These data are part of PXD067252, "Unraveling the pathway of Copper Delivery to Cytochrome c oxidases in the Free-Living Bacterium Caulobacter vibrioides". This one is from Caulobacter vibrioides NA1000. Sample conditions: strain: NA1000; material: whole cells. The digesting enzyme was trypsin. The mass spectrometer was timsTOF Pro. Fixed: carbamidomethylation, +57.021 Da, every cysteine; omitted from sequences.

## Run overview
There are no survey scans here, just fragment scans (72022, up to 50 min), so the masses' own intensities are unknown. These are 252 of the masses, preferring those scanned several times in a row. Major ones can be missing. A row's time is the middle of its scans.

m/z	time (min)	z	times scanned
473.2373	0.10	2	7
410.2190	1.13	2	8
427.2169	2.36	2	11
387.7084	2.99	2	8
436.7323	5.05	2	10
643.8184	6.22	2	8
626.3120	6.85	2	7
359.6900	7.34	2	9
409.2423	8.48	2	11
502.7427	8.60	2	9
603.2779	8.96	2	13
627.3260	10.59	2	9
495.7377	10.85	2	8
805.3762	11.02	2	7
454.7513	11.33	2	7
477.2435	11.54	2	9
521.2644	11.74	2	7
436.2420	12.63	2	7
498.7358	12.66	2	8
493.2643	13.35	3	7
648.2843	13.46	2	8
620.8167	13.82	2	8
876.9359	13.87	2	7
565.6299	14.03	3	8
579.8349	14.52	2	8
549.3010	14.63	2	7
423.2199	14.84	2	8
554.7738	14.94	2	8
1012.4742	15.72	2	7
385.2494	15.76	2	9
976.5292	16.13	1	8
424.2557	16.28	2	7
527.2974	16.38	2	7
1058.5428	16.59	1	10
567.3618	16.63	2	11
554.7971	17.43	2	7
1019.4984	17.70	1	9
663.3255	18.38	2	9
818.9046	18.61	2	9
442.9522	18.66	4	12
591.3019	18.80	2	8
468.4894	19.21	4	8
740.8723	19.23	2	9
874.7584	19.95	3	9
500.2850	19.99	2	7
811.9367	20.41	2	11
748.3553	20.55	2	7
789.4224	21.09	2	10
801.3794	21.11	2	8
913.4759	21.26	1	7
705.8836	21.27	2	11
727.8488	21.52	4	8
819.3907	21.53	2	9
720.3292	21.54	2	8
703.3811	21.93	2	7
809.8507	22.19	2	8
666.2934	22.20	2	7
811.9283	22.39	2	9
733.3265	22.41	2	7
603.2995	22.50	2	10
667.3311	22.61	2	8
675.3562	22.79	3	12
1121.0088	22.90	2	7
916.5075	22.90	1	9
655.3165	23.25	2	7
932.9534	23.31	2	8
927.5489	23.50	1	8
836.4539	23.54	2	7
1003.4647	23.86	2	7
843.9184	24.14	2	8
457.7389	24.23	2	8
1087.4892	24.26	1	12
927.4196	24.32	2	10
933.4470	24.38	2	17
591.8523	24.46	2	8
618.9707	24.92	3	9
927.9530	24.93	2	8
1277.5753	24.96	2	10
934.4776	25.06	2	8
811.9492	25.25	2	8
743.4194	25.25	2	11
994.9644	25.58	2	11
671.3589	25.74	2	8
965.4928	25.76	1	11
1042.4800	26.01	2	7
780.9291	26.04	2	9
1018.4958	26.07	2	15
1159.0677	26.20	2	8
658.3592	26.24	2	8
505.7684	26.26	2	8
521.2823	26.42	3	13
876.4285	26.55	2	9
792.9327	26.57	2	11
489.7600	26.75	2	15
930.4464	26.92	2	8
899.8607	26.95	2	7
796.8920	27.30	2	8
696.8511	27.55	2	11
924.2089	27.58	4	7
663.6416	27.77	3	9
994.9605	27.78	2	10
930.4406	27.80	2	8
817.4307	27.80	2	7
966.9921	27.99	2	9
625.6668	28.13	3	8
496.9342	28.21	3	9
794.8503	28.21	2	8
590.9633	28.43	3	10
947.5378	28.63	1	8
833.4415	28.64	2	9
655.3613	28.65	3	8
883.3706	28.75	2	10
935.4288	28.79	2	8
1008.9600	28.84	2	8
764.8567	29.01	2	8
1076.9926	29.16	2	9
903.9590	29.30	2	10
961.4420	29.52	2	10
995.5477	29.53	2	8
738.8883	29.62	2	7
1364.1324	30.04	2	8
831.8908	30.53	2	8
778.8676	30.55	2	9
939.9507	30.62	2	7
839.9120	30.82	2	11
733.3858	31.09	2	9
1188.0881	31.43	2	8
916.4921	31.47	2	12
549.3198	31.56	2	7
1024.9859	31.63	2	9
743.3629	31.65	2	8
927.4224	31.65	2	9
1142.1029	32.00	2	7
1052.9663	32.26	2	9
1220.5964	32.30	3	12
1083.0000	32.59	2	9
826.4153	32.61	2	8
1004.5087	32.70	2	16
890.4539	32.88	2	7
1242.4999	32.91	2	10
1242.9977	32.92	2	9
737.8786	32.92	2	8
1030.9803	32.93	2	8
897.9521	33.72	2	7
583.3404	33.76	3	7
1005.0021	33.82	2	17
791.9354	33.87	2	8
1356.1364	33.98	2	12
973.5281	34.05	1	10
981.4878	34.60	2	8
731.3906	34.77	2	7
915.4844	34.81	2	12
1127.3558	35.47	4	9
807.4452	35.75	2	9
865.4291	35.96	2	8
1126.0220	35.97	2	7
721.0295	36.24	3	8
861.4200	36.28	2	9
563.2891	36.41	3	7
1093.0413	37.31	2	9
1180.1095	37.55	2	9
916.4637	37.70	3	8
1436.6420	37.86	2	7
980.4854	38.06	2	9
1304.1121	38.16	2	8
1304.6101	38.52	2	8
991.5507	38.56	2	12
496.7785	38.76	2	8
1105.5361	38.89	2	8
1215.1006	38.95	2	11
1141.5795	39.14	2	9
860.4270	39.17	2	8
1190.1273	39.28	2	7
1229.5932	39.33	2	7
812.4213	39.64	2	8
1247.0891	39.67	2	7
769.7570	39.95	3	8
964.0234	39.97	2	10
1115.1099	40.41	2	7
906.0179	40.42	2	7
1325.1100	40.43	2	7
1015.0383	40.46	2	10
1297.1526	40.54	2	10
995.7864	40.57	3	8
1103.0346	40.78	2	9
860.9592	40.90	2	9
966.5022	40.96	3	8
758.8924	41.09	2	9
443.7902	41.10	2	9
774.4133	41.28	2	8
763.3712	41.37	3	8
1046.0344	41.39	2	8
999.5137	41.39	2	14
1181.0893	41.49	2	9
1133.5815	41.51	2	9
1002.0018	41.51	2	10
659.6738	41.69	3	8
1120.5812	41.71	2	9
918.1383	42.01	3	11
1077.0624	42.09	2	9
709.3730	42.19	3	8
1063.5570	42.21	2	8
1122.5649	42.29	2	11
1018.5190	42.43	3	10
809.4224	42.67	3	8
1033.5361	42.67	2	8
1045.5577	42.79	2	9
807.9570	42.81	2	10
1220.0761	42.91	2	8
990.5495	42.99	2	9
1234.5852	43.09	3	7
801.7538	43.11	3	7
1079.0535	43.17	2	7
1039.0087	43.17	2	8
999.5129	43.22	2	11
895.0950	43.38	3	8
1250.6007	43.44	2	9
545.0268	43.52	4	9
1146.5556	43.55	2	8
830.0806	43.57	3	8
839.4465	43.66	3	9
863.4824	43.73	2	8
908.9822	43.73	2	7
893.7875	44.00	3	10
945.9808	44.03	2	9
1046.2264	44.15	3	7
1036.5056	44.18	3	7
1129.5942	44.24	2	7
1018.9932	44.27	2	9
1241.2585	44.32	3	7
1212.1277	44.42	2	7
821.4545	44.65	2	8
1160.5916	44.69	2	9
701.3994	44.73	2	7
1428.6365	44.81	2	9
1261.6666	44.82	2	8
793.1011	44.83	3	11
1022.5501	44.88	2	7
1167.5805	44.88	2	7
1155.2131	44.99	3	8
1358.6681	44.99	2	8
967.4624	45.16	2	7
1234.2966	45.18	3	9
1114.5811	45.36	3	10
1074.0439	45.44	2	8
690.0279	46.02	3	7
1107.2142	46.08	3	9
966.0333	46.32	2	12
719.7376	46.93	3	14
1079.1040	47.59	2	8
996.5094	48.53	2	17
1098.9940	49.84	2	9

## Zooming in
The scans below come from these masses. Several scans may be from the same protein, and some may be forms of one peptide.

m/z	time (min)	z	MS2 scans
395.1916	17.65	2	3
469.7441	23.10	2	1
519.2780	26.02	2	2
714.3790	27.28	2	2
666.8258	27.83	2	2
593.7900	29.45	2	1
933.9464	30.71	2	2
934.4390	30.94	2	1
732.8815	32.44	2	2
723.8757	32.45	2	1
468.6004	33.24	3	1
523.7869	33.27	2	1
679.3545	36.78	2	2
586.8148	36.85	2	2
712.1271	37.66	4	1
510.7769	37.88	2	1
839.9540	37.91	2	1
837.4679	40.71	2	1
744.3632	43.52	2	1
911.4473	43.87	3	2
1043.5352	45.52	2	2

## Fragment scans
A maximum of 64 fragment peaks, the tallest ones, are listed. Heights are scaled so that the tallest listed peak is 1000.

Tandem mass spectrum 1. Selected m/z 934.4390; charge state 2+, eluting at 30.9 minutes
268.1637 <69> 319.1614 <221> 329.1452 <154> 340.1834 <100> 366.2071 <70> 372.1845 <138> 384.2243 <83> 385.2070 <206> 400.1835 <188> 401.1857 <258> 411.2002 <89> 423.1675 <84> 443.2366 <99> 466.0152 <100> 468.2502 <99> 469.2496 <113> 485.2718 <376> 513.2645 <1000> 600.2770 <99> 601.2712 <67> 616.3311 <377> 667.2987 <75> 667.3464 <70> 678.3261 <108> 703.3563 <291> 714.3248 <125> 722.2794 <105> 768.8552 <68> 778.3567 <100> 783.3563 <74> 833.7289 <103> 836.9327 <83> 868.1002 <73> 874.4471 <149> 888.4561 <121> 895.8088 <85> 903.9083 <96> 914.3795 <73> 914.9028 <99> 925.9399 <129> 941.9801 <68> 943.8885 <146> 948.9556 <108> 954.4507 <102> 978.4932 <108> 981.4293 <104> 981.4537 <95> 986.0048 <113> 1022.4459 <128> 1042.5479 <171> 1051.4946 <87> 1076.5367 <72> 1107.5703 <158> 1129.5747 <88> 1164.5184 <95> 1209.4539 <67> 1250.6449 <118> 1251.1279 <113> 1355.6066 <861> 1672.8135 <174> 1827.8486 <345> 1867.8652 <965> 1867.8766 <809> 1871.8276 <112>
Best candidate: AIEAGAPGGYYN[+0.9840]SPSLDGK
Probability correct: 85%
From: Conserved hypothetical cytosolic protein (CCNA_01139, A0A0H3C6K4)
Identified fragments:
m/z 319.1614: y3
m/z 329.1452: internal EAGA
m/z 385.2070: b4
m/z 485.2718: a6
m/z 513.2645: b6
m/z 601.2712: y11(2+)
m/z 616.3311: y6
m/z 667.3464: b8
m/z 703.3563: y7
m/z 768.8552: y16-H2O(2+)
m/z 925.9399: prec-NH3(2+)
m/z 981.4537: y9
m/z 1355.6066: y13
m/z 1867.8652: prec

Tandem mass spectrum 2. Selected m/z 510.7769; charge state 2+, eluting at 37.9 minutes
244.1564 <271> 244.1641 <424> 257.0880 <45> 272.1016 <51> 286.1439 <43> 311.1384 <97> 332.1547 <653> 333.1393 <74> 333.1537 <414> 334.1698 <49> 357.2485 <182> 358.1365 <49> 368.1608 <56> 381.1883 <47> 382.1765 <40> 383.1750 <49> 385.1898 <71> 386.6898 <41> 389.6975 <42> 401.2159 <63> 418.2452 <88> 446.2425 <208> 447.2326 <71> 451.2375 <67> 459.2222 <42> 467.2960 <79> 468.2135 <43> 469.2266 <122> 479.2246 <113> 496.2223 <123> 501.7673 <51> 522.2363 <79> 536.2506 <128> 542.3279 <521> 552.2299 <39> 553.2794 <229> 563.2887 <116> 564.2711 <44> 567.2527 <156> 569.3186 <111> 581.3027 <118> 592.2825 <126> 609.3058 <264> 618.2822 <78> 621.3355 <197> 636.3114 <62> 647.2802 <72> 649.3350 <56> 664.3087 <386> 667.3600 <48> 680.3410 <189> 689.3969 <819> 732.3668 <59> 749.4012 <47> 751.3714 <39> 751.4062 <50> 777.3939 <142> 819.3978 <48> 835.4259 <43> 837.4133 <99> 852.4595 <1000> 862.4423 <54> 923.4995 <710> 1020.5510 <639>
Best candidate: PAYFGQLPK
Probability correct: 99%
From: Conserved hypothetical cytosolic protein (CCNA_01139, A0A0H3C6K4)
Identified fragments:
m/z 244.1641: y2
m/z 311.1384: internal YF
m/z 332.1547: b3
m/z 333.1537: internal FGQ
m/z 357.2485: y3
m/z 368.1608: internal YFG
m/z 382.1765: internal AYF
m/z 467.2960: y4-H2O
m/z 479.2246: b4
m/z 501.7673: prec-H2O(2+)
m/z 536.2506: b5
m/z 542.3279: y5
m/z 636.3114: a6
m/z 647.2802: b6-NH3
m/z 664.3087: b6
m/z 689.3969: y6
m/z 749.4012: a7
m/z 777.3939: b7
m/z 835.4259: y7-NH3
m/z 852.4595: y7
m/z 923.4995: y8
m/z 1020.5510: prec

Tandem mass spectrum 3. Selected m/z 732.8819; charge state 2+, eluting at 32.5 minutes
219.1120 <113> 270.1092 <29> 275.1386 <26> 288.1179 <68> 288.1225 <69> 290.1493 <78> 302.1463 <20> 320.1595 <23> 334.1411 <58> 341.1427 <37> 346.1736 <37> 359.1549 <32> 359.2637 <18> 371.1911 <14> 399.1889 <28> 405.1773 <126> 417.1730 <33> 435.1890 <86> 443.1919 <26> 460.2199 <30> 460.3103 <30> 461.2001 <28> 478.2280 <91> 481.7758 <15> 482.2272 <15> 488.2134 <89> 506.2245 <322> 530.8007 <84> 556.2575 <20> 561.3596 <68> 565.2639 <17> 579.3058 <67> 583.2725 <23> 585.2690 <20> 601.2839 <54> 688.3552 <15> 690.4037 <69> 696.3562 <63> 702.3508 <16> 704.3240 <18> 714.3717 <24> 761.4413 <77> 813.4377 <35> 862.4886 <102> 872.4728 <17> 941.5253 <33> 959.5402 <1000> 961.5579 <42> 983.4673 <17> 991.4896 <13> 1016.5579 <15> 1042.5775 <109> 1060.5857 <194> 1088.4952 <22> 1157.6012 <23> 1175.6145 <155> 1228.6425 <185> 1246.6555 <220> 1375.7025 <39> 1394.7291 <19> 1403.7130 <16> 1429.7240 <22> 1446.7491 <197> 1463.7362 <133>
Best candidate: AFADTPTAETTLVK
Probability correct: 99%
From: Conserved hypothetical cytosolic protein (CCNA_01139, A0A0H3C6K4)
Identified fragments:
m/z 219.1120: b2
m/z 270.1092: internal ADT-H2O
m/z 288.1179: internal ADT
m/z 290.1493: b3
m/z 334.1411: internal FAD
m/z 359.2637: y3
m/z 371.1911: internal TPTA
m/z 399.1889: internal PTAE
m/z 405.1773: b4
m/z 435.1890: internal FADT
m/z 460.3103: y4
m/z 478.2280: a5
m/z 488.2134: b5-H2O
m/z 506.2245: b5
m/z 530.8007: y10(2+)
m/z 561.3596: y5
m/z 579.3058: y11-H2O(2+)
m/z 585.2690: b6-H2O
m/z 601.2839: internal PTAETT
m/z 688.3552: y13-H2O(2+)
m/z 690.4037: y6
m/z 704.3240: b7
m/z 761.4413: y7
m/z 862.4886: y8
m/z 941.5253: y9-H2O
m/z 959.5402: y9
m/z 1042.5775: y10-H2O
m/z 1060.5857: y10
m/z 1088.4952: b11-H2O
m/z 1157.6012: y11-H2O
m/z 1175.6145: y11
m/z 1228.6425: y12-H2O
m/z 1246.6555: y12
m/z 1375.7025: y13-H2O

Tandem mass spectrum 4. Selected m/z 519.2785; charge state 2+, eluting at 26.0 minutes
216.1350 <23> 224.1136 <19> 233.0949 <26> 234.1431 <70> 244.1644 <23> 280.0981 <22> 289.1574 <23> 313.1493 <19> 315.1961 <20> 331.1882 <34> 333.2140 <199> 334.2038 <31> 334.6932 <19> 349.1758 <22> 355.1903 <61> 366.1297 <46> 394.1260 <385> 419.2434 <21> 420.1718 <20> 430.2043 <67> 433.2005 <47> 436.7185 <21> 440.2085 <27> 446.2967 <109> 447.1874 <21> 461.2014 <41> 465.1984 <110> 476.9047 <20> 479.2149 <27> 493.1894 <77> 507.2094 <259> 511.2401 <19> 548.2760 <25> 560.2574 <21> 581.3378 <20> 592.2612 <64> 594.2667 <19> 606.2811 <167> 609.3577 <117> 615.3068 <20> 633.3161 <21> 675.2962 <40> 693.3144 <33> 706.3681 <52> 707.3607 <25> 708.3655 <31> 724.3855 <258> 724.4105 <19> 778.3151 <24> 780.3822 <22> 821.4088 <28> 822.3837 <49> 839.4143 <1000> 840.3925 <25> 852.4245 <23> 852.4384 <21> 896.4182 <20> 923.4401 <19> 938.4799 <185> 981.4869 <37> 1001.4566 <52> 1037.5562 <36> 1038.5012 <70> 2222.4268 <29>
Best candidate: VVDDYIVSK
Probability correct: 99%
From: Conserved hypothetical cytosolic protein (CCNA_01139, A0A0H3C6K4)
Identified fragments:
m/z 216.1350: y2-H2O
m/z 234.1431: y2
m/z 333.2140: y3
m/z 394.1260: internal DDY
m/z 446.2967: y4
m/z 493.1894: internal VDDY
m/z 507.2094: internal DDYI
m/z 592.2612: b5
m/z 609.3577: y5
m/z 706.3681: y6-H2O
m/z 707.3607: y6-NH3
m/z 724.3855: y6
m/z 821.4088: y7-H2O
m/z 822.3837: y7-NH3
m/z 839.4143: y7
m/z 938.4799: y8
m/z 1037.5562: prec

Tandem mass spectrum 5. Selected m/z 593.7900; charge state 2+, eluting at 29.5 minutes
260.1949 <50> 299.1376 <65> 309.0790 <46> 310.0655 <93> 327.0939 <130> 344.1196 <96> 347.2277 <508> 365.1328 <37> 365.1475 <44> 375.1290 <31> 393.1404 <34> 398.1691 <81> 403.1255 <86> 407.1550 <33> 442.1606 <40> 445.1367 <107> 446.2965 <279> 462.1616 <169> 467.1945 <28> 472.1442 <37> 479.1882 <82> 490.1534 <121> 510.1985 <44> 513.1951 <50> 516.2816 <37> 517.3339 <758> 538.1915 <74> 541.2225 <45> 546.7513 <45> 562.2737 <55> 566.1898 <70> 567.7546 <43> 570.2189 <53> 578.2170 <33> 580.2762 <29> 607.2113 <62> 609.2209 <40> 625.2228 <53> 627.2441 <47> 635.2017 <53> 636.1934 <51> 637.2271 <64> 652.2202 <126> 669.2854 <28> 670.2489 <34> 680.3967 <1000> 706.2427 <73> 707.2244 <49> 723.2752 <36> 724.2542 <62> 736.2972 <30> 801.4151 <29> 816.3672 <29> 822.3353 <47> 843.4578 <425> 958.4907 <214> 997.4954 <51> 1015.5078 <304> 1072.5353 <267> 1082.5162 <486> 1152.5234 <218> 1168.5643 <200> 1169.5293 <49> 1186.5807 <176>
Best candidate: NGGDYYAVSLK
Probability correct: 99%
From: Conserved hypothetical cytosolic protein (CCNA_01139, A0A0H3C6K4)
Identified fragments:
m/z 260.1949: y2
m/z 327.0939: b4-NH3
m/z 344.1196: b4
m/z 347.2277: y3
m/z 393.1404: internal GGDY
m/z 398.1691: internal YYA
m/z 442.1606: internal DYY
m/z 446.2965: y4
m/z 490.1534: b5-NH3
m/z 513.1951: internal DYYA
m/z 517.3339: y5
m/z 670.2489: b6
m/z 680.3967: y6
m/z 723.2752: b7-H2O
m/z 724.2542: b7-NH3
m/z 822.3353: b8-H2O
m/z 843.4578: y7
m/z 958.4907: y8
m/z 997.4954: y9-H2O
m/z 1015.5078: y9
m/z 1072.5353: y10

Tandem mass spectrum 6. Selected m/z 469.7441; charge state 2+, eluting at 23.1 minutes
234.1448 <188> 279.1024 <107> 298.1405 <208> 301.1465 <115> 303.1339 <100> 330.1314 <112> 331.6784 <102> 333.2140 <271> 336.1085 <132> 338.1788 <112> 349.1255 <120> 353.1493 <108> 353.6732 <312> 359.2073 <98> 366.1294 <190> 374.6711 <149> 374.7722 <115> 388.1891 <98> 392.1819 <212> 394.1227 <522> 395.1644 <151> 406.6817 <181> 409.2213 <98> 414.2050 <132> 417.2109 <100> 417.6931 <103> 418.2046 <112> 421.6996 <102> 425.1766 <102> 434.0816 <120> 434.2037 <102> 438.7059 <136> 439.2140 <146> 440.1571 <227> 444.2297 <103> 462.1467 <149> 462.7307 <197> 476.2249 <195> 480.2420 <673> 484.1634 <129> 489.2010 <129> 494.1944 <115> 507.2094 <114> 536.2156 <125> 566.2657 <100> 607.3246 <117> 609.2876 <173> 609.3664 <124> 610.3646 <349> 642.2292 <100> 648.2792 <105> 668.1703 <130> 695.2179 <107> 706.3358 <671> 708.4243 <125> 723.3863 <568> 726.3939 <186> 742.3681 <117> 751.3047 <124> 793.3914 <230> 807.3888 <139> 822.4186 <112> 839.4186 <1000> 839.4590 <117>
Best candidate: VDDYIVSK
Probability correct: 45%
From: Conserved hypothetical cytosolic protein (CCNA_01139, A0A0H3C6K4), if the peptide is right
Identified fragments:
m/z 234.1448: y2
m/z 330.1314: b3
m/z 333.2140: y3
m/z 609.3664: y5
m/z 839.4186: y7

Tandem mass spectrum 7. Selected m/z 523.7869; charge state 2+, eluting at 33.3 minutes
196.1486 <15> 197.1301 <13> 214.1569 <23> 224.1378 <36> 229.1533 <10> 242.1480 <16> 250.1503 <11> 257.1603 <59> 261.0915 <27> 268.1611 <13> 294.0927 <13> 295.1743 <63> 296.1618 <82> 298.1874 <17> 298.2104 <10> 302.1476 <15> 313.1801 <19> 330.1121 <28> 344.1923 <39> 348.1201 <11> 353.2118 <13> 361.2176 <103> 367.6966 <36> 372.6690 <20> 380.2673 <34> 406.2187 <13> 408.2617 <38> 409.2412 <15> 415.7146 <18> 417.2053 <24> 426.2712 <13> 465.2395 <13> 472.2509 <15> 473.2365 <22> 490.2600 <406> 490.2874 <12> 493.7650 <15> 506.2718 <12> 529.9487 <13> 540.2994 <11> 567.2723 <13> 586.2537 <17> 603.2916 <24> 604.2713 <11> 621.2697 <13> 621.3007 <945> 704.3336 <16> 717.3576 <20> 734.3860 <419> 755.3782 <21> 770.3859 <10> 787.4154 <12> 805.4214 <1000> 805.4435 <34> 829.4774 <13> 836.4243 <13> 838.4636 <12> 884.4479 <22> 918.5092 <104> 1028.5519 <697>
Best candidate: QIALMESVR
Probability correct: 99%
From: Conserved hypothetical cytosolic protein (CCNA_01139, A0A0H3C6K4)
Identified fragments:
m/z 214.1569: a2
m/z 224.1378: b2-H2O
m/z 242.1480: b2
m/z 257.1603: y2-NH3
m/z 261.0915: internal ME
m/z 295.1743: b3-H2O
m/z 296.1618: b3-NH3
m/z 298.2104: internal IAL
m/z 302.1476: y5-H2O(2+)
m/z 330.1121: internal MES-H2O
m/z 344.1923: y3-NH3
m/z 348.1201: internal MES
m/z 361.2176: y3
m/z 367.6966: y6(2+)
m/z 408.2617: b4-H2O
m/z 409.2412: b4-NH3
m/z 426.2712: b4
m/z 472.2509: y4-H2O
m/z 473.2365: y4-NH3
m/z 490.2600: y4
m/z 603.2916: y5-H2O
m/z 604.2713: y5-NH3
m/z 621.3007: y5
m/z 717.3576: y6-NH3
m/z 734.3860: y6
m/z 755.3782: b7-H2O
m/z 787.4154: y7-H2O
m/z 805.4214: y7
m/z 918.5092: y8

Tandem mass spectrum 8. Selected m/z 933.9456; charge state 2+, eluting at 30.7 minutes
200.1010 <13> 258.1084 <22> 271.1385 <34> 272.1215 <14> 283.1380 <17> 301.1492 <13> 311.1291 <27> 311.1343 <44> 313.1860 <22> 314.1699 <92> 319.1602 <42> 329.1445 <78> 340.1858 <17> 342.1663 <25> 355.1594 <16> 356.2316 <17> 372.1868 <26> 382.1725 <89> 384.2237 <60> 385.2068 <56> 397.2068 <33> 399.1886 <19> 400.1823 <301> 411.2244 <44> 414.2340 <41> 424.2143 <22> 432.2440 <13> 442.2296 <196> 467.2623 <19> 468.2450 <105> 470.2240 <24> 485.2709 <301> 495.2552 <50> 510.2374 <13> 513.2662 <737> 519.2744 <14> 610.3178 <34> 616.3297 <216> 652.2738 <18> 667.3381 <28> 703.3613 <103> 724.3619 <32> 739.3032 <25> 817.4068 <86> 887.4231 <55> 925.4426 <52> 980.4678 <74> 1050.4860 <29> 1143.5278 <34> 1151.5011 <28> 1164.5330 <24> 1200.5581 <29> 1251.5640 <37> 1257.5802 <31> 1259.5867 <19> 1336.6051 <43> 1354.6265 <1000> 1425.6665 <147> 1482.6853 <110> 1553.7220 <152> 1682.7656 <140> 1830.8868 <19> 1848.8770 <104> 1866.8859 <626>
Compared with scan 1, this peptide measures about 0.99 Da lighter. Recurring here: scan 1's b4, b6, b8, y3, y6 and y7. Moved by the same mass: scan 1's y9 to 980.4678, y13 to 1354.6265.
Best candidate: AIEAGAPGGYYNSPSLDGK
Probability correct: 99%
From: Conserved hypothetical cytosolic protein (CCNA_01139, A0A0H3C6K4)
Identified fragments:
m/z 200.1010: internal AGA
m/z 258.1084: internal EAG
m/z 272.1215: internal SPS
m/z 283.1380: internal GAPG
m/z 301.1492: y3-H2O
m/z 314.1699: b3
m/z 319.1602: y3
m/z 329.1445: internal EAGA
m/z 385.2068: b4
m/z 414.2340: y4-H2O
m/z 424.2143: b5-H2O
m/z 432.2440: y4
m/z 442.2296: b5
m/z 470.2240: internal PSLDG
m/z 485.2709: a6
m/z 495.2552: b6-H2O
m/z 513.2662: b6
m/z 519.2744: y5
m/z 610.3178: b7
m/z 616.3297: y6
m/z 652.2738: internal PGGYYN
m/z 667.3381: b8
m/z 703.3613: y7
m/z 724.3619: b9
m/z 817.4068: y8
m/z 887.4231: b10
m/z 925.4426: prec-NH3(2+)
m/z 980.4678: y9
m/z 1050.4860: b11
m/z 1143.5278: y10
m/z 1164.5330: b12
m/z 1200.5581: y11
m/z 1251.5640: b13
m/z 1257.5802: y12
m/z 1336.6051: y13-H2O
m/z 1354.6265: y13
m/z 1425.6665: y14
m/z 1482.6853: y15
m/z 1553.7220: y16
m/z 1682.7656: y17
m/z 1866.8859: prec

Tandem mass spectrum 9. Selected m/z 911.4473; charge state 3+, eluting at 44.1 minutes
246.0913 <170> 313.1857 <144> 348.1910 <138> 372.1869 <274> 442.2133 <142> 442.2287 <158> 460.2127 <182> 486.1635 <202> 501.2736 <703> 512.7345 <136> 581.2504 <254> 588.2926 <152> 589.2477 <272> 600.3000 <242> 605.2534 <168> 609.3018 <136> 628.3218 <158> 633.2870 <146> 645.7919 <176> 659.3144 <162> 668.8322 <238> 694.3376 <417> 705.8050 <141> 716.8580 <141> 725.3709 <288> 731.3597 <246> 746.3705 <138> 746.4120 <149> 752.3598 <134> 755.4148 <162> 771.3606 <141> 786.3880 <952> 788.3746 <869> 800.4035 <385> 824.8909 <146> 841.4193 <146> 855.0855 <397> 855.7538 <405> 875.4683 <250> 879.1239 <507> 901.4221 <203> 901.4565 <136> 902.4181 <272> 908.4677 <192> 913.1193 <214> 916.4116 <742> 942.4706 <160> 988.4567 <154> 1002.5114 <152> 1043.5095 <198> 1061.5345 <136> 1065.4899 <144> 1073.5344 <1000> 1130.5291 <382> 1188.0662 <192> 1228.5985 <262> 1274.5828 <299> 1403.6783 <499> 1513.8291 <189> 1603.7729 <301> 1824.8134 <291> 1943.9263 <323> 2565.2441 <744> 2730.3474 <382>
Best candidate: no confident match

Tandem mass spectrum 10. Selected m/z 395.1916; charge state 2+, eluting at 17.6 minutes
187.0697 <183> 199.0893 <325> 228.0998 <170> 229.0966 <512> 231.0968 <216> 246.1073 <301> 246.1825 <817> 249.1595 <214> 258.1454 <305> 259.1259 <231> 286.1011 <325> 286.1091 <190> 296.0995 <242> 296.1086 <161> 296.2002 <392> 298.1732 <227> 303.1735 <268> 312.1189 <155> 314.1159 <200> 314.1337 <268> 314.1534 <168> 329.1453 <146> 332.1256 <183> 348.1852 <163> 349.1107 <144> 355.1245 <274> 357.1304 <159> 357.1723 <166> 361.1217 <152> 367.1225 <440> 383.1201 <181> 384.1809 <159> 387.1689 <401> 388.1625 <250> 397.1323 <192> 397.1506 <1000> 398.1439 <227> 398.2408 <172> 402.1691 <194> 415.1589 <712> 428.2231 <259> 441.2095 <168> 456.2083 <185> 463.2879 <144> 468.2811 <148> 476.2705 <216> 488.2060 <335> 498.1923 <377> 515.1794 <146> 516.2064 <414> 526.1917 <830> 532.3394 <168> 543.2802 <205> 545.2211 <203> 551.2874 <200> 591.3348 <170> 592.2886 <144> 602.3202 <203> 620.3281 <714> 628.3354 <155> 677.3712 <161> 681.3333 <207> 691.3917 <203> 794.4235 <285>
Best candidate: unidentified

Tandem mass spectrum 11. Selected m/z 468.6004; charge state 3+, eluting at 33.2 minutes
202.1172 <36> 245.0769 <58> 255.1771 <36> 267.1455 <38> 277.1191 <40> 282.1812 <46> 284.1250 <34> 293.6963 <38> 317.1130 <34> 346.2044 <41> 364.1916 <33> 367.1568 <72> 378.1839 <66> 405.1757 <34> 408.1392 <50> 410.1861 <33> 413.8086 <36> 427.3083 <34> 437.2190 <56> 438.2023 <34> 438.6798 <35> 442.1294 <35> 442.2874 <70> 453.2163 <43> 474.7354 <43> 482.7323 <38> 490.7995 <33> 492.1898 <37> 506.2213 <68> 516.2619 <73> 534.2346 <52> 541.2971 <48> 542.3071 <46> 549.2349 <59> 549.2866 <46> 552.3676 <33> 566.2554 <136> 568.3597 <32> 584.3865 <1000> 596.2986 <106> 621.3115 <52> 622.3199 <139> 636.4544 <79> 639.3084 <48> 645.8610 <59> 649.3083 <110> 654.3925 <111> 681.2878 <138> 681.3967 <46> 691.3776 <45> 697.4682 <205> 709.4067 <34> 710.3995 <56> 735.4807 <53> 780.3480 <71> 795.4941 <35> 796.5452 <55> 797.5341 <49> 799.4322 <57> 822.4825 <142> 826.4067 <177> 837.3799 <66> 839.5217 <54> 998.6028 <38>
Best candidate: IYEN[+0.9840]SVLPALKR
Probability correct: 98%
From: Conserved hypothetical cytosolic protein (CCNA_01139, A0A0H3C6K4)
Identified fragments:
m/z 282.1812: internal LPA
m/z 408.1392: internal YEN[+0.9840]
m/z 442.2874: y8(2+)
m/z 490.7995: y9-H2O(2+)
m/z 584.3865: y5
m/z 645.8610: y11(2+)
m/z 697.4682: y6
m/z 796.5452: y7
m/z 998.6028: y9

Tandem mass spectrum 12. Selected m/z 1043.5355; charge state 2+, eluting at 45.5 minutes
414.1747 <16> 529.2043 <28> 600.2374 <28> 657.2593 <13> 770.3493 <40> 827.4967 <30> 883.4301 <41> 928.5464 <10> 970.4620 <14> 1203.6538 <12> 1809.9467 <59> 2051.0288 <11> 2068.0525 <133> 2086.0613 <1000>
Best candidate: EFHDAGLLSGMTPLTVLER
Probability correct: 99%
From: Conserved hypothetical cytosolic protein (CCNA_01139, A0A0H3C6K4)
Identified fragments:
m/z 414.1747: b3
m/z 529.2043: b4
m/z 600.2374: b5
m/z 657.2593: b6
m/z 770.3493: b7
m/z 827.4967: y7
m/z 883.4301: b8
m/z 928.5464: y8
m/z 970.4620: b9
m/z 1203.6538: y11
m/z 1809.9467: y17
m/z 2086.0613: prec

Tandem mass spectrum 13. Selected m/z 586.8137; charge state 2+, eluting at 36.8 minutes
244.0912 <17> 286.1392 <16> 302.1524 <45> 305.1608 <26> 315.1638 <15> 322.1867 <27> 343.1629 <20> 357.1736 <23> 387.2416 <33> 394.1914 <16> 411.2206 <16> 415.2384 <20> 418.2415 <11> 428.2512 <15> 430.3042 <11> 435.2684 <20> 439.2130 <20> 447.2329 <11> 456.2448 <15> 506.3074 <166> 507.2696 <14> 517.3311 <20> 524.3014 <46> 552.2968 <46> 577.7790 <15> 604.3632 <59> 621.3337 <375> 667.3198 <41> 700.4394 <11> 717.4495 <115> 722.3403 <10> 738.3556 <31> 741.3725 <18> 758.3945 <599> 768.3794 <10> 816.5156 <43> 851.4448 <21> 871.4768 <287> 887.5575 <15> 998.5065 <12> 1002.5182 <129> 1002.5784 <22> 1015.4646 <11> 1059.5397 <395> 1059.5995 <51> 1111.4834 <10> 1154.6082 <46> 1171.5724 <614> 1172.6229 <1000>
Best candidate: IGMLHDALFR
Probability correct: 99%
From: Conserved hypothetical cytosolic protein (CCNA_01139, A0A0H3C6K4)
Identified fragments:
m/z 302.1524: b3
m/z 305.1608: y2-NH3
m/z 322.1867: y2
m/z 387.2416: a4
m/z 415.2384: b4
m/z 418.2415: y3-NH3
m/z 435.2684: y3
m/z 439.2130: internal GMLH
m/z 506.3074: y4
m/z 524.3014: a5
m/z 552.2968: b5
m/z 621.3337: y5
m/z 667.3198: b6
m/z 738.3556: b7
m/z 741.3725: y6-NH3
m/z 758.3945: y6
m/z 851.4448: b8
m/z 871.4768: y7
m/z 998.5065: b9
m/z 1002.5182: y8
m/z 1059.5397: y9
m/z 1172.6229: prec

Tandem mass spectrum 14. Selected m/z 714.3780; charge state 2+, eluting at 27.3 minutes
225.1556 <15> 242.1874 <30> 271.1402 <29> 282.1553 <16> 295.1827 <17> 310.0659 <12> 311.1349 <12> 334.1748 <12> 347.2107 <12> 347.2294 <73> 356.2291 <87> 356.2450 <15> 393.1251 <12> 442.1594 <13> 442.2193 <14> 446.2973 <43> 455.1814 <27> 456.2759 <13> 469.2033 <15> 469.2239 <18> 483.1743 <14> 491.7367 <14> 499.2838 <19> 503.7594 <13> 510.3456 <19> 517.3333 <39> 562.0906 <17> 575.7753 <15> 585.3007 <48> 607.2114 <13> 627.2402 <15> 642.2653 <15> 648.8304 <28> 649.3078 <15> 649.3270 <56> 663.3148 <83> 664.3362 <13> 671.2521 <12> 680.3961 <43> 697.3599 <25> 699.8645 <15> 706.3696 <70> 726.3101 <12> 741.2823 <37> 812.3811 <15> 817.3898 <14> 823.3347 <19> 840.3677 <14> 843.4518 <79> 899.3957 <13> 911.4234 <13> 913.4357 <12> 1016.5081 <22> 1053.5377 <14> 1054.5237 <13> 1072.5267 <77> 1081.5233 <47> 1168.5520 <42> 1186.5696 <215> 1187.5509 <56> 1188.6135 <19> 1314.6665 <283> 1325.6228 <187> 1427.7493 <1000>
Against scan 5, this peptide measures about 241.18 Da heavier. Recurring here: that scan's y3, y4, y5, y6, y7 and y10. Shifted by that mass: scan 5's b4 to 585.3007 (b6 here), b6 to 911.4234 (b8 here).
Best candidate: LKNGGDYYAVSLK
Probability correct: 99%
From: Conserved hypothetical cytosolic protein (CCNA_01139, A0A0H3C6K4)
Identified fragments:
m/z 225.1556: b2-NH3
m/z 242.1874: b2
m/z 334.1748: internal YAV
m/z 347.2294: y3
m/z 356.2291: b3
m/z 442.1594: internal DYY
m/z 446.2973: y4
m/z 491.7367: b9(2+)
m/z 517.3333: y5
m/z 575.7753: b11-H2O(2+)
m/z 585.3007: b6
m/z 648.8304: y12-H2O(2+)
m/z 649.3270: y12-NH3(2+)
m/z 680.3961: y6
m/z 843.4518: y7
m/z 911.4234: b8
m/z 1053.5377: a10
m/z 1054.5237: y10-H2O
m/z 1072.5267: y10
m/z 1081.5233: b10
m/z 1168.5520: b11
m/z 1186.5696: y11
m/z 1314.6665: y12
m/z 1427.7493: prec

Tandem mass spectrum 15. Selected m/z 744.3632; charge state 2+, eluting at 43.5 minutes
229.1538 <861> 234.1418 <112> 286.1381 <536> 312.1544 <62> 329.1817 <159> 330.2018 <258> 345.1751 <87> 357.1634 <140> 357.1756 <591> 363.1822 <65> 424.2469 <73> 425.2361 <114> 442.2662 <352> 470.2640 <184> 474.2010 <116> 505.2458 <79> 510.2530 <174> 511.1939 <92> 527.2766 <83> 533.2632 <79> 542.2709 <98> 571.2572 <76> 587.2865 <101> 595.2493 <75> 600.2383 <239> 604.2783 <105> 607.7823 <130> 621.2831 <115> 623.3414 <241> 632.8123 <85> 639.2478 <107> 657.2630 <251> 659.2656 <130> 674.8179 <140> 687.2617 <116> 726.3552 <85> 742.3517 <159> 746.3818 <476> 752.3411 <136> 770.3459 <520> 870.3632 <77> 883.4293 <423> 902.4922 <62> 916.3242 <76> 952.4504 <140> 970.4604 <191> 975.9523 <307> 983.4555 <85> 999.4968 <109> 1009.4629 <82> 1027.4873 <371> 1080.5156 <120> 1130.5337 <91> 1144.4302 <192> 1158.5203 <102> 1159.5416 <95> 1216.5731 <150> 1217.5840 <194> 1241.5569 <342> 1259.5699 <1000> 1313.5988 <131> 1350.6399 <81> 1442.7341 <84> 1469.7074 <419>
Compared with scan 12, this peptide measures about 598.34 Da lighter. Shared peaks include that scan's b5, b6, b7, b8 and b9. Moved by the same mass: scan 12's y7 to 229.1538 (y2 here), y8 to 330.2018 (y3 here).
Best candidate: EFHDAGLLSGMTPL
Probability correct: 99%
From: Conserved hypothetical cytosolic protein (CCNA_01139, A0A0H3C6K4)
Identified fragments:
m/z 229.1538: y2
m/z 330.2018: y3
m/z 357.1756: internal DAGL
m/z 511.1939: b4-H2O
m/z 587.2865: y6-H2O
m/z 600.2383: b5
m/z 621.2831: b12-H2O(2+)
m/z 639.2478: b6-H2O
m/z 657.2630: b6
m/z 742.3517: a7
m/z 752.3411: b7-H2O
m/z 770.3459: b7
m/z 883.4293: b8
m/z 952.4504: b9-H2O
m/z 970.4604: b9
m/z 1009.4629: b10-H2O
m/z 1027.4873: b10
m/z 1130.5337: a11
m/z 1158.5203: b11
m/z 1241.5569: b12-H2O
m/z 1259.5699: b12

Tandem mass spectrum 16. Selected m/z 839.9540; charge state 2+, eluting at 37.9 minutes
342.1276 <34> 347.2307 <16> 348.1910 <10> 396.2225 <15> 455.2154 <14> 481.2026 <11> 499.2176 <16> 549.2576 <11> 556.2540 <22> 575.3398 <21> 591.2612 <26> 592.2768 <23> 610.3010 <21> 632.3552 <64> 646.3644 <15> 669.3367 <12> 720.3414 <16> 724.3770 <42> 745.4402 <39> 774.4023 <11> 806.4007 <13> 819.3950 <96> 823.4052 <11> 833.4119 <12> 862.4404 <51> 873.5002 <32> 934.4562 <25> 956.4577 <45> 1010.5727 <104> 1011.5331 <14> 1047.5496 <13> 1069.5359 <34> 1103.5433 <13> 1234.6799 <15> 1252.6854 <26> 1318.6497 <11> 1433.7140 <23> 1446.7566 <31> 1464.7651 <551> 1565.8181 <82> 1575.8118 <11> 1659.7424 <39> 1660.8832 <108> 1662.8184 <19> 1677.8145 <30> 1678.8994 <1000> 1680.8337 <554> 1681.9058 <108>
Best candidate: LTPDEIHQLGLDTVK
Probability correct: 99%
From: Conserved hypothetical cytosolic protein (CCNA_01139, A0A0H3C6K4)
Identified fragments:
m/z 342.1276: internal PDE
m/z 347.2307: y3
m/z 455.2154: internal PDEI
m/z 556.2540: b5
m/z 575.3398: y5
m/z 632.3552: y6
m/z 669.3367: b6
m/z 724.3770: y13-NH3(2+)
m/z 745.4402: y7
m/z 774.4023: y14-H2O(2+)
m/z 806.4007: b7
m/z 873.5002: y8
m/z 934.4562: b8
m/z 1010.5727: y9
m/z 1047.5496: b9
m/z 1234.6799: y11-H2O
m/z 1252.6854: y11
m/z 1433.7140: b13
m/z 1446.7566: y13-H2O
m/z 1464.7651: y13
m/z 1565.8181: y14
m/z 1678.8994: prec

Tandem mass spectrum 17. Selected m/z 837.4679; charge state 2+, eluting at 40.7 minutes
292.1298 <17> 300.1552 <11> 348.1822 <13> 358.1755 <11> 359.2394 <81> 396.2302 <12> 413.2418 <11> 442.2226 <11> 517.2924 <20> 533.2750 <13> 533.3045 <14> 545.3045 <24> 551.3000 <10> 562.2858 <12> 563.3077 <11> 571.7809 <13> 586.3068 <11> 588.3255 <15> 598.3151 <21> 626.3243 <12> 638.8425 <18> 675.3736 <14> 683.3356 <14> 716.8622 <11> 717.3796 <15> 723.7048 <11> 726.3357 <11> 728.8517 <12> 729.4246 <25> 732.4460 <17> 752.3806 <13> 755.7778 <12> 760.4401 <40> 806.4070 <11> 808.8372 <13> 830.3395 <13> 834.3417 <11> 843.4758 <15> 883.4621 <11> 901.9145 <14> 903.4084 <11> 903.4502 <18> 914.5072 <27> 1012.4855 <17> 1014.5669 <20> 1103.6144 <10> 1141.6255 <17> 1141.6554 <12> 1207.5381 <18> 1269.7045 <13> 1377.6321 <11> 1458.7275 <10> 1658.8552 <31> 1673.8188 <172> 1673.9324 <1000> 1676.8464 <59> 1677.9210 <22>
Best candidate: KLYQQVANAIADAIR
Probability correct: 90%
From: GntR-family transcriptional regulator (CCNA_01037, A0A0H3C702)
Identified fragments:
m/z 359.2394: y3
m/z 533.3045: b4
m/z 545.3045: y5
m/z 729.4246: y7
m/z 732.4460: a6
m/z 760.4401: b6
m/z 843.4758: y8
m/z 914.5072: y9
m/z 1141.6255: y11
m/z 1269.7045: y12
m/z 1673.9324: prec

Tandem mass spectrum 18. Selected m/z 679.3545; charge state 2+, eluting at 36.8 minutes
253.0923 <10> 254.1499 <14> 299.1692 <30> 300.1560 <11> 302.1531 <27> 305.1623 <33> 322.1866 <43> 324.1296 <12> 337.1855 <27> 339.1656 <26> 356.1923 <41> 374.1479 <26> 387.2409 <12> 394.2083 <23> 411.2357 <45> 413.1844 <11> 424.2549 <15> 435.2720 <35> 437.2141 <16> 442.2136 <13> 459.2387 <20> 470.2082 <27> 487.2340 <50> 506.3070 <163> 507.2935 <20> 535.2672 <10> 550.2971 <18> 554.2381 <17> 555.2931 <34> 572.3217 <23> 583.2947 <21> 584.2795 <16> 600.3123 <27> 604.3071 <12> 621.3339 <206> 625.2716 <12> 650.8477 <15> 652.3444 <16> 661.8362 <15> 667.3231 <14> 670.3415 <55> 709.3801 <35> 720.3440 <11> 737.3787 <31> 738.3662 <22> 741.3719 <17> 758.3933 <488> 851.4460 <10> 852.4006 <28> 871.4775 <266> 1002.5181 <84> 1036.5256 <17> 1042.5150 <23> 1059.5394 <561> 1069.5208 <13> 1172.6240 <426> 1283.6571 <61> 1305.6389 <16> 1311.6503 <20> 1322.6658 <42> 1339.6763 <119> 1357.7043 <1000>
Against scan 13, this peptide measures about 185.08 Da heavier. Shared peaks include scan 13's y2, y3, y4, y5, y6, y7, y8 and y9. Moved by the same mass: scan 13's b3 to 487.2340 (b5 here), b4 to 600.3123 (b6 here), b5 to 737.3787 (b7 here), b6 to 852.4006 (b8 here), b8 to 1036.5256 (b10 here).
Best candidate: GQIGMLHDALFR
Probability correct: 99%
From: Conserved hypothetical cytosolic protein (CCNA_01139, A0A0H3C6K4)
Identified fragments:
m/z 253.0923: internal HD
m/z 299.1692: b3
m/z 300.1560: internal DAL
m/z 302.1531: internal IGM
m/z 305.1623: y2-NH3
m/z 322.1866: y2
m/z 324.1296: internal HDA
m/z 339.1656: b4-NH3
m/z 356.1923: b4
m/z 435.2720: y3
m/z 437.2141: internal LHDA
m/z 459.2387: a5
m/z 470.2082: b5-NH3
m/z 487.2340: b5
m/z 506.3070: y4
m/z 572.3217: a6
m/z 583.2947: b6-NH3
m/z 600.3123: b6
m/z 604.3071: y5-NH3
m/z 621.3339: y5
m/z 650.8477: y11(2+)
m/z 670.3415: prec-H2O(2+)
m/z 709.3801: a7
m/z 720.3440: b7-NH3
m/z 737.3787: b7
m/z 741.3719: y6-NH3
m/z 758.3933: y6
m/z 852.4006: b8
m/z 871.4775: y7
m/z 1002.5181: y8
m/z 1036.5256: b10
m/z 1042.5150: y9-NH3
m/z 1059.5394: y9
m/z 1172.6240: y10
m/z 1283.6571: y11-NH3
m/z 1357.7043: prec

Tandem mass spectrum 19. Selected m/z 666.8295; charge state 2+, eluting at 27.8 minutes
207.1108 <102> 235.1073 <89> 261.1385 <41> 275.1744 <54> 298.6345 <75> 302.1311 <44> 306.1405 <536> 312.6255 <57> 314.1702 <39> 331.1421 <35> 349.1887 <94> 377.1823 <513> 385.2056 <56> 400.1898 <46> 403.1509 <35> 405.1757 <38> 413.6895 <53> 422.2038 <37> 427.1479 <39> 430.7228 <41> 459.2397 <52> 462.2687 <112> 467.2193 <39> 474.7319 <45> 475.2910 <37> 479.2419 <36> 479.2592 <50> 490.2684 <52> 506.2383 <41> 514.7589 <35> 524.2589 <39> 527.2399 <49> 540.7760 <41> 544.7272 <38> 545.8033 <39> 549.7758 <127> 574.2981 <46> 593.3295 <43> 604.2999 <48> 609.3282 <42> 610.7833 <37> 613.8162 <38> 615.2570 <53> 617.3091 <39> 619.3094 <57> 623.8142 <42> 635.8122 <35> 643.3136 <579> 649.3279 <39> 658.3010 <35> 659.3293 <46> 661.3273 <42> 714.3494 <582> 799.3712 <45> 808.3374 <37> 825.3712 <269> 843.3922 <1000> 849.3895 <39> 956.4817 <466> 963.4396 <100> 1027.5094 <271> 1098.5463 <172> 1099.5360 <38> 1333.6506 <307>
Best candidate: no confident match

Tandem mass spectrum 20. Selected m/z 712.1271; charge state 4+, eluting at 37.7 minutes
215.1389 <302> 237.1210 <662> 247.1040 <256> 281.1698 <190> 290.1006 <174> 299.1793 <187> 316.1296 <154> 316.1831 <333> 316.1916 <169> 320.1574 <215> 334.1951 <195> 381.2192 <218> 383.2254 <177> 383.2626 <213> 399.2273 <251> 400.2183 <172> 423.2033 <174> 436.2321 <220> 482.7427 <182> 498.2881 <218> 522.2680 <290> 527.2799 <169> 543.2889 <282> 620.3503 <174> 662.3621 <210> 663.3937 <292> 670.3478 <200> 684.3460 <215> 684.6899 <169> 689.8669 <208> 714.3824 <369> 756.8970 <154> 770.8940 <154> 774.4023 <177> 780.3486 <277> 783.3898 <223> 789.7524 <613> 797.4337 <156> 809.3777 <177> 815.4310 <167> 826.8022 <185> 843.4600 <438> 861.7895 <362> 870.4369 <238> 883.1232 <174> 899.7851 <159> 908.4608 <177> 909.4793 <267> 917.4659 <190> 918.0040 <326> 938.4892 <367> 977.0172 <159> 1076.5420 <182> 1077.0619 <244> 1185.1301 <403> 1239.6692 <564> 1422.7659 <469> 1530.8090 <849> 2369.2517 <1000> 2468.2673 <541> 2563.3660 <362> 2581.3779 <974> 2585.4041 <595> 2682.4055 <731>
Best candidate: YTLTTLTVHEGVPGHHLQLSLSNEAK
Probability correct: 90%
From: Conserved hypothetical cytosolic protein (CCNA_01139, A0A0H3C6K4)
Identified fragments:
m/z 237.1210: a2
m/z 247.1040: b2-H2O
m/z 543.2889: y10-NH3(2+)
m/z 620.3503: y11(2+)
m/z 684.6899: y19(3+)
m/z 756.8970: y14-H2O(2+)
m/z 789.7524: y22(3+)
m/z 815.4310: y15(2+)
m/z 843.4600: y8-H2O
m/z 908.4608: y17(2+)
m/z 977.0172: y18(2+)
m/z 1077.0619: y20(2+)
m/z 1239.6692: y11
m/z 1530.8090: y14
m/z 2468.2673: y23
m/z 2563.3660: y24-H2O
m/z 2581.3779: y24
m/z 2682.4055: y25

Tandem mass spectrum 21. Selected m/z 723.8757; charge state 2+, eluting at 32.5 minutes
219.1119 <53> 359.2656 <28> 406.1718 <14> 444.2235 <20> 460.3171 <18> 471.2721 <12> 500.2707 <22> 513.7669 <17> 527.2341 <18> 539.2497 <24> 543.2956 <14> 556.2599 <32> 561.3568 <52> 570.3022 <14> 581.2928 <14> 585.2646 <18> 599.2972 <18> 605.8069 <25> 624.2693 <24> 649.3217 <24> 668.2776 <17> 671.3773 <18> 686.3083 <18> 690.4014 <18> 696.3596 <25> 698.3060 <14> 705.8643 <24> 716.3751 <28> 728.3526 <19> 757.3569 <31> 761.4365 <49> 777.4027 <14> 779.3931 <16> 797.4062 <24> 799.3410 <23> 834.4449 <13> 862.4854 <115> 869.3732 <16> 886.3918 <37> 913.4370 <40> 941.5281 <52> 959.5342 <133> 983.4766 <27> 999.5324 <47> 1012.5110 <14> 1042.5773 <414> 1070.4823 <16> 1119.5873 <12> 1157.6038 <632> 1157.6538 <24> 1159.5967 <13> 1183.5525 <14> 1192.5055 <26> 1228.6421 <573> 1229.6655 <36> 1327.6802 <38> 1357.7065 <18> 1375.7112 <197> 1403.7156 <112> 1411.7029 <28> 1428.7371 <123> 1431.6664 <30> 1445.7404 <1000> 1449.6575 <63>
Compared with scan 3, the neutral mass is about 18.01 Da lighter. Recurring here: that scan's b2, y3, y4, y5, y6, y7, y8 and y9. Shifted by that mass: that scan's b7 to 686.3083, y10 to 1042.5773, y11 to 1157.6038, y12 to 1228.6421.
Best candidate: AFADT[-18.0106]PTAETTLVK
Probability correct: 90%
From: Conserved hypothetical cytosolic protein (CCNA_01139, A0A0H3C6K4)
Identified fragments:
m/z 219.1119: b2
m/z 359.2656: y3
m/z 460.3171: y4
m/z 471.2721: y9-H2O(2+)
m/z 561.3568: y5
m/z 570.3022: y11-H2O(2+)
m/z 585.2646: b6
m/z 686.3083: b7
m/z 690.4014: y6
m/z 757.3569: b8
m/z 761.4365: y7
m/z 862.4854: y8
m/z 886.3918: b9
m/z 941.5281: y9-H2O
m/z 959.5342: y9
m/z 1042.5773: y10
m/z 1070.4823: b11-H2O
m/z 1157.6038: y11
m/z 1183.5525: b12-H2O
m/z 1228.6421: y12
m/z 1357.7065: y13-H2O
m/z 1375.7112: y13

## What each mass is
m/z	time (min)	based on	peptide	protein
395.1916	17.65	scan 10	unlabelled	-
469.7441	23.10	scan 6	VDDYIVSK (only a guess)	Conserved hypothetical cytosolic protein (A0A0H3C6K4), if the peptide is right
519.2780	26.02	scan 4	VVDDYIVSK	Conserved hypothetical cytosolic protein (A0A0H3C6K4)
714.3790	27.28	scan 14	LKNGGDYYAVSLK	Conserved hypothetical cytosolic protein (A0A0H3C6K4)
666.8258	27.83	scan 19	unlabelled	-
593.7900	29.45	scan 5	NGGDYYAVSLK	Conserved hypothetical cytosolic protein (A0A0H3C6K4)
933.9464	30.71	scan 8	AIEAGAPGGYYNSPSLDGK	Conserved hypothetical cytosolic protein (A0A0H3C6K4)
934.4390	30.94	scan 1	AIEAGAPGGYYN[+0.9840]SPSLDGK	Conserved hypothetical cytosolic protein (A0A0H3C6K4)
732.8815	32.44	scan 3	AFADTPTAETTLVK	Conserved hypothetical cytosolic protein (A0A0H3C6K4)
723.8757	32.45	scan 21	AFADT[-18.0106]PTAETTLVK	Conserved hypothetical cytosolic protein (A0A0H3C6K4)
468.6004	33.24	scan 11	IYEN[+0.9840]SVLPALKR	Conserved hypothetical cytosolic protein (A0A0H3C6K4)
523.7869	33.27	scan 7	QIALMESVR	Conserved hypothetical cytosolic protein (A0A0H3C6K4)
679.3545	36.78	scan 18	GQIGMLHDALFR	Conserved hypothetical cytosolic protein (A0A0H3C6K4)
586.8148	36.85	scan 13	IGMLHDALFR	Conserved hypothetical cytosolic protein (A0A0H3C6K4)
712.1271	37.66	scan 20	YTLTTLTVHEGVPGHHLQLSLSNEAK	Conserved hypothetical cytosolic protein (A0A0H3C6K4)
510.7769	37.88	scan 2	PAYFGQLPK	Conserved hypothetical cytosolic protein (A0A0H3C6K4)
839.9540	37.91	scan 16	LTPDEIHQLGLDTVK	Conserved hypothetical cytosolic protein (A0A0H3C6K4)
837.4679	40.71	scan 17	KLYQQVANAIADAIR	GntR-family transcriptional regulator (A0A0H3C702)
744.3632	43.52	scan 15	EFHDAGLLSGMTPL	Conserved hypothetical cytosolic protein (A0A0H3C6K4)
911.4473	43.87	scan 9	unlabelled	-
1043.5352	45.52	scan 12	EFHDAGLLSGMTPLTVLER	Conserved hypothetical cytosolic protein (A0A0H3C6K4)

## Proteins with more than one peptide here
- Scans 1, 2, 3, 4, 5, 7, 8, 11, 12, 13, 14, 15, 16, 18, 20 and 21: 14 peptides of Conserved hypothetical cytosolic protein (CCNA_01139, A0A0H3C6K4). These scans cover residues 211-224, 246-266, 278-290, 297-311, 369-377, 388-406, 424-449, 487-498 and 576-603 of its 607 residues. Scan 6 may belong here too.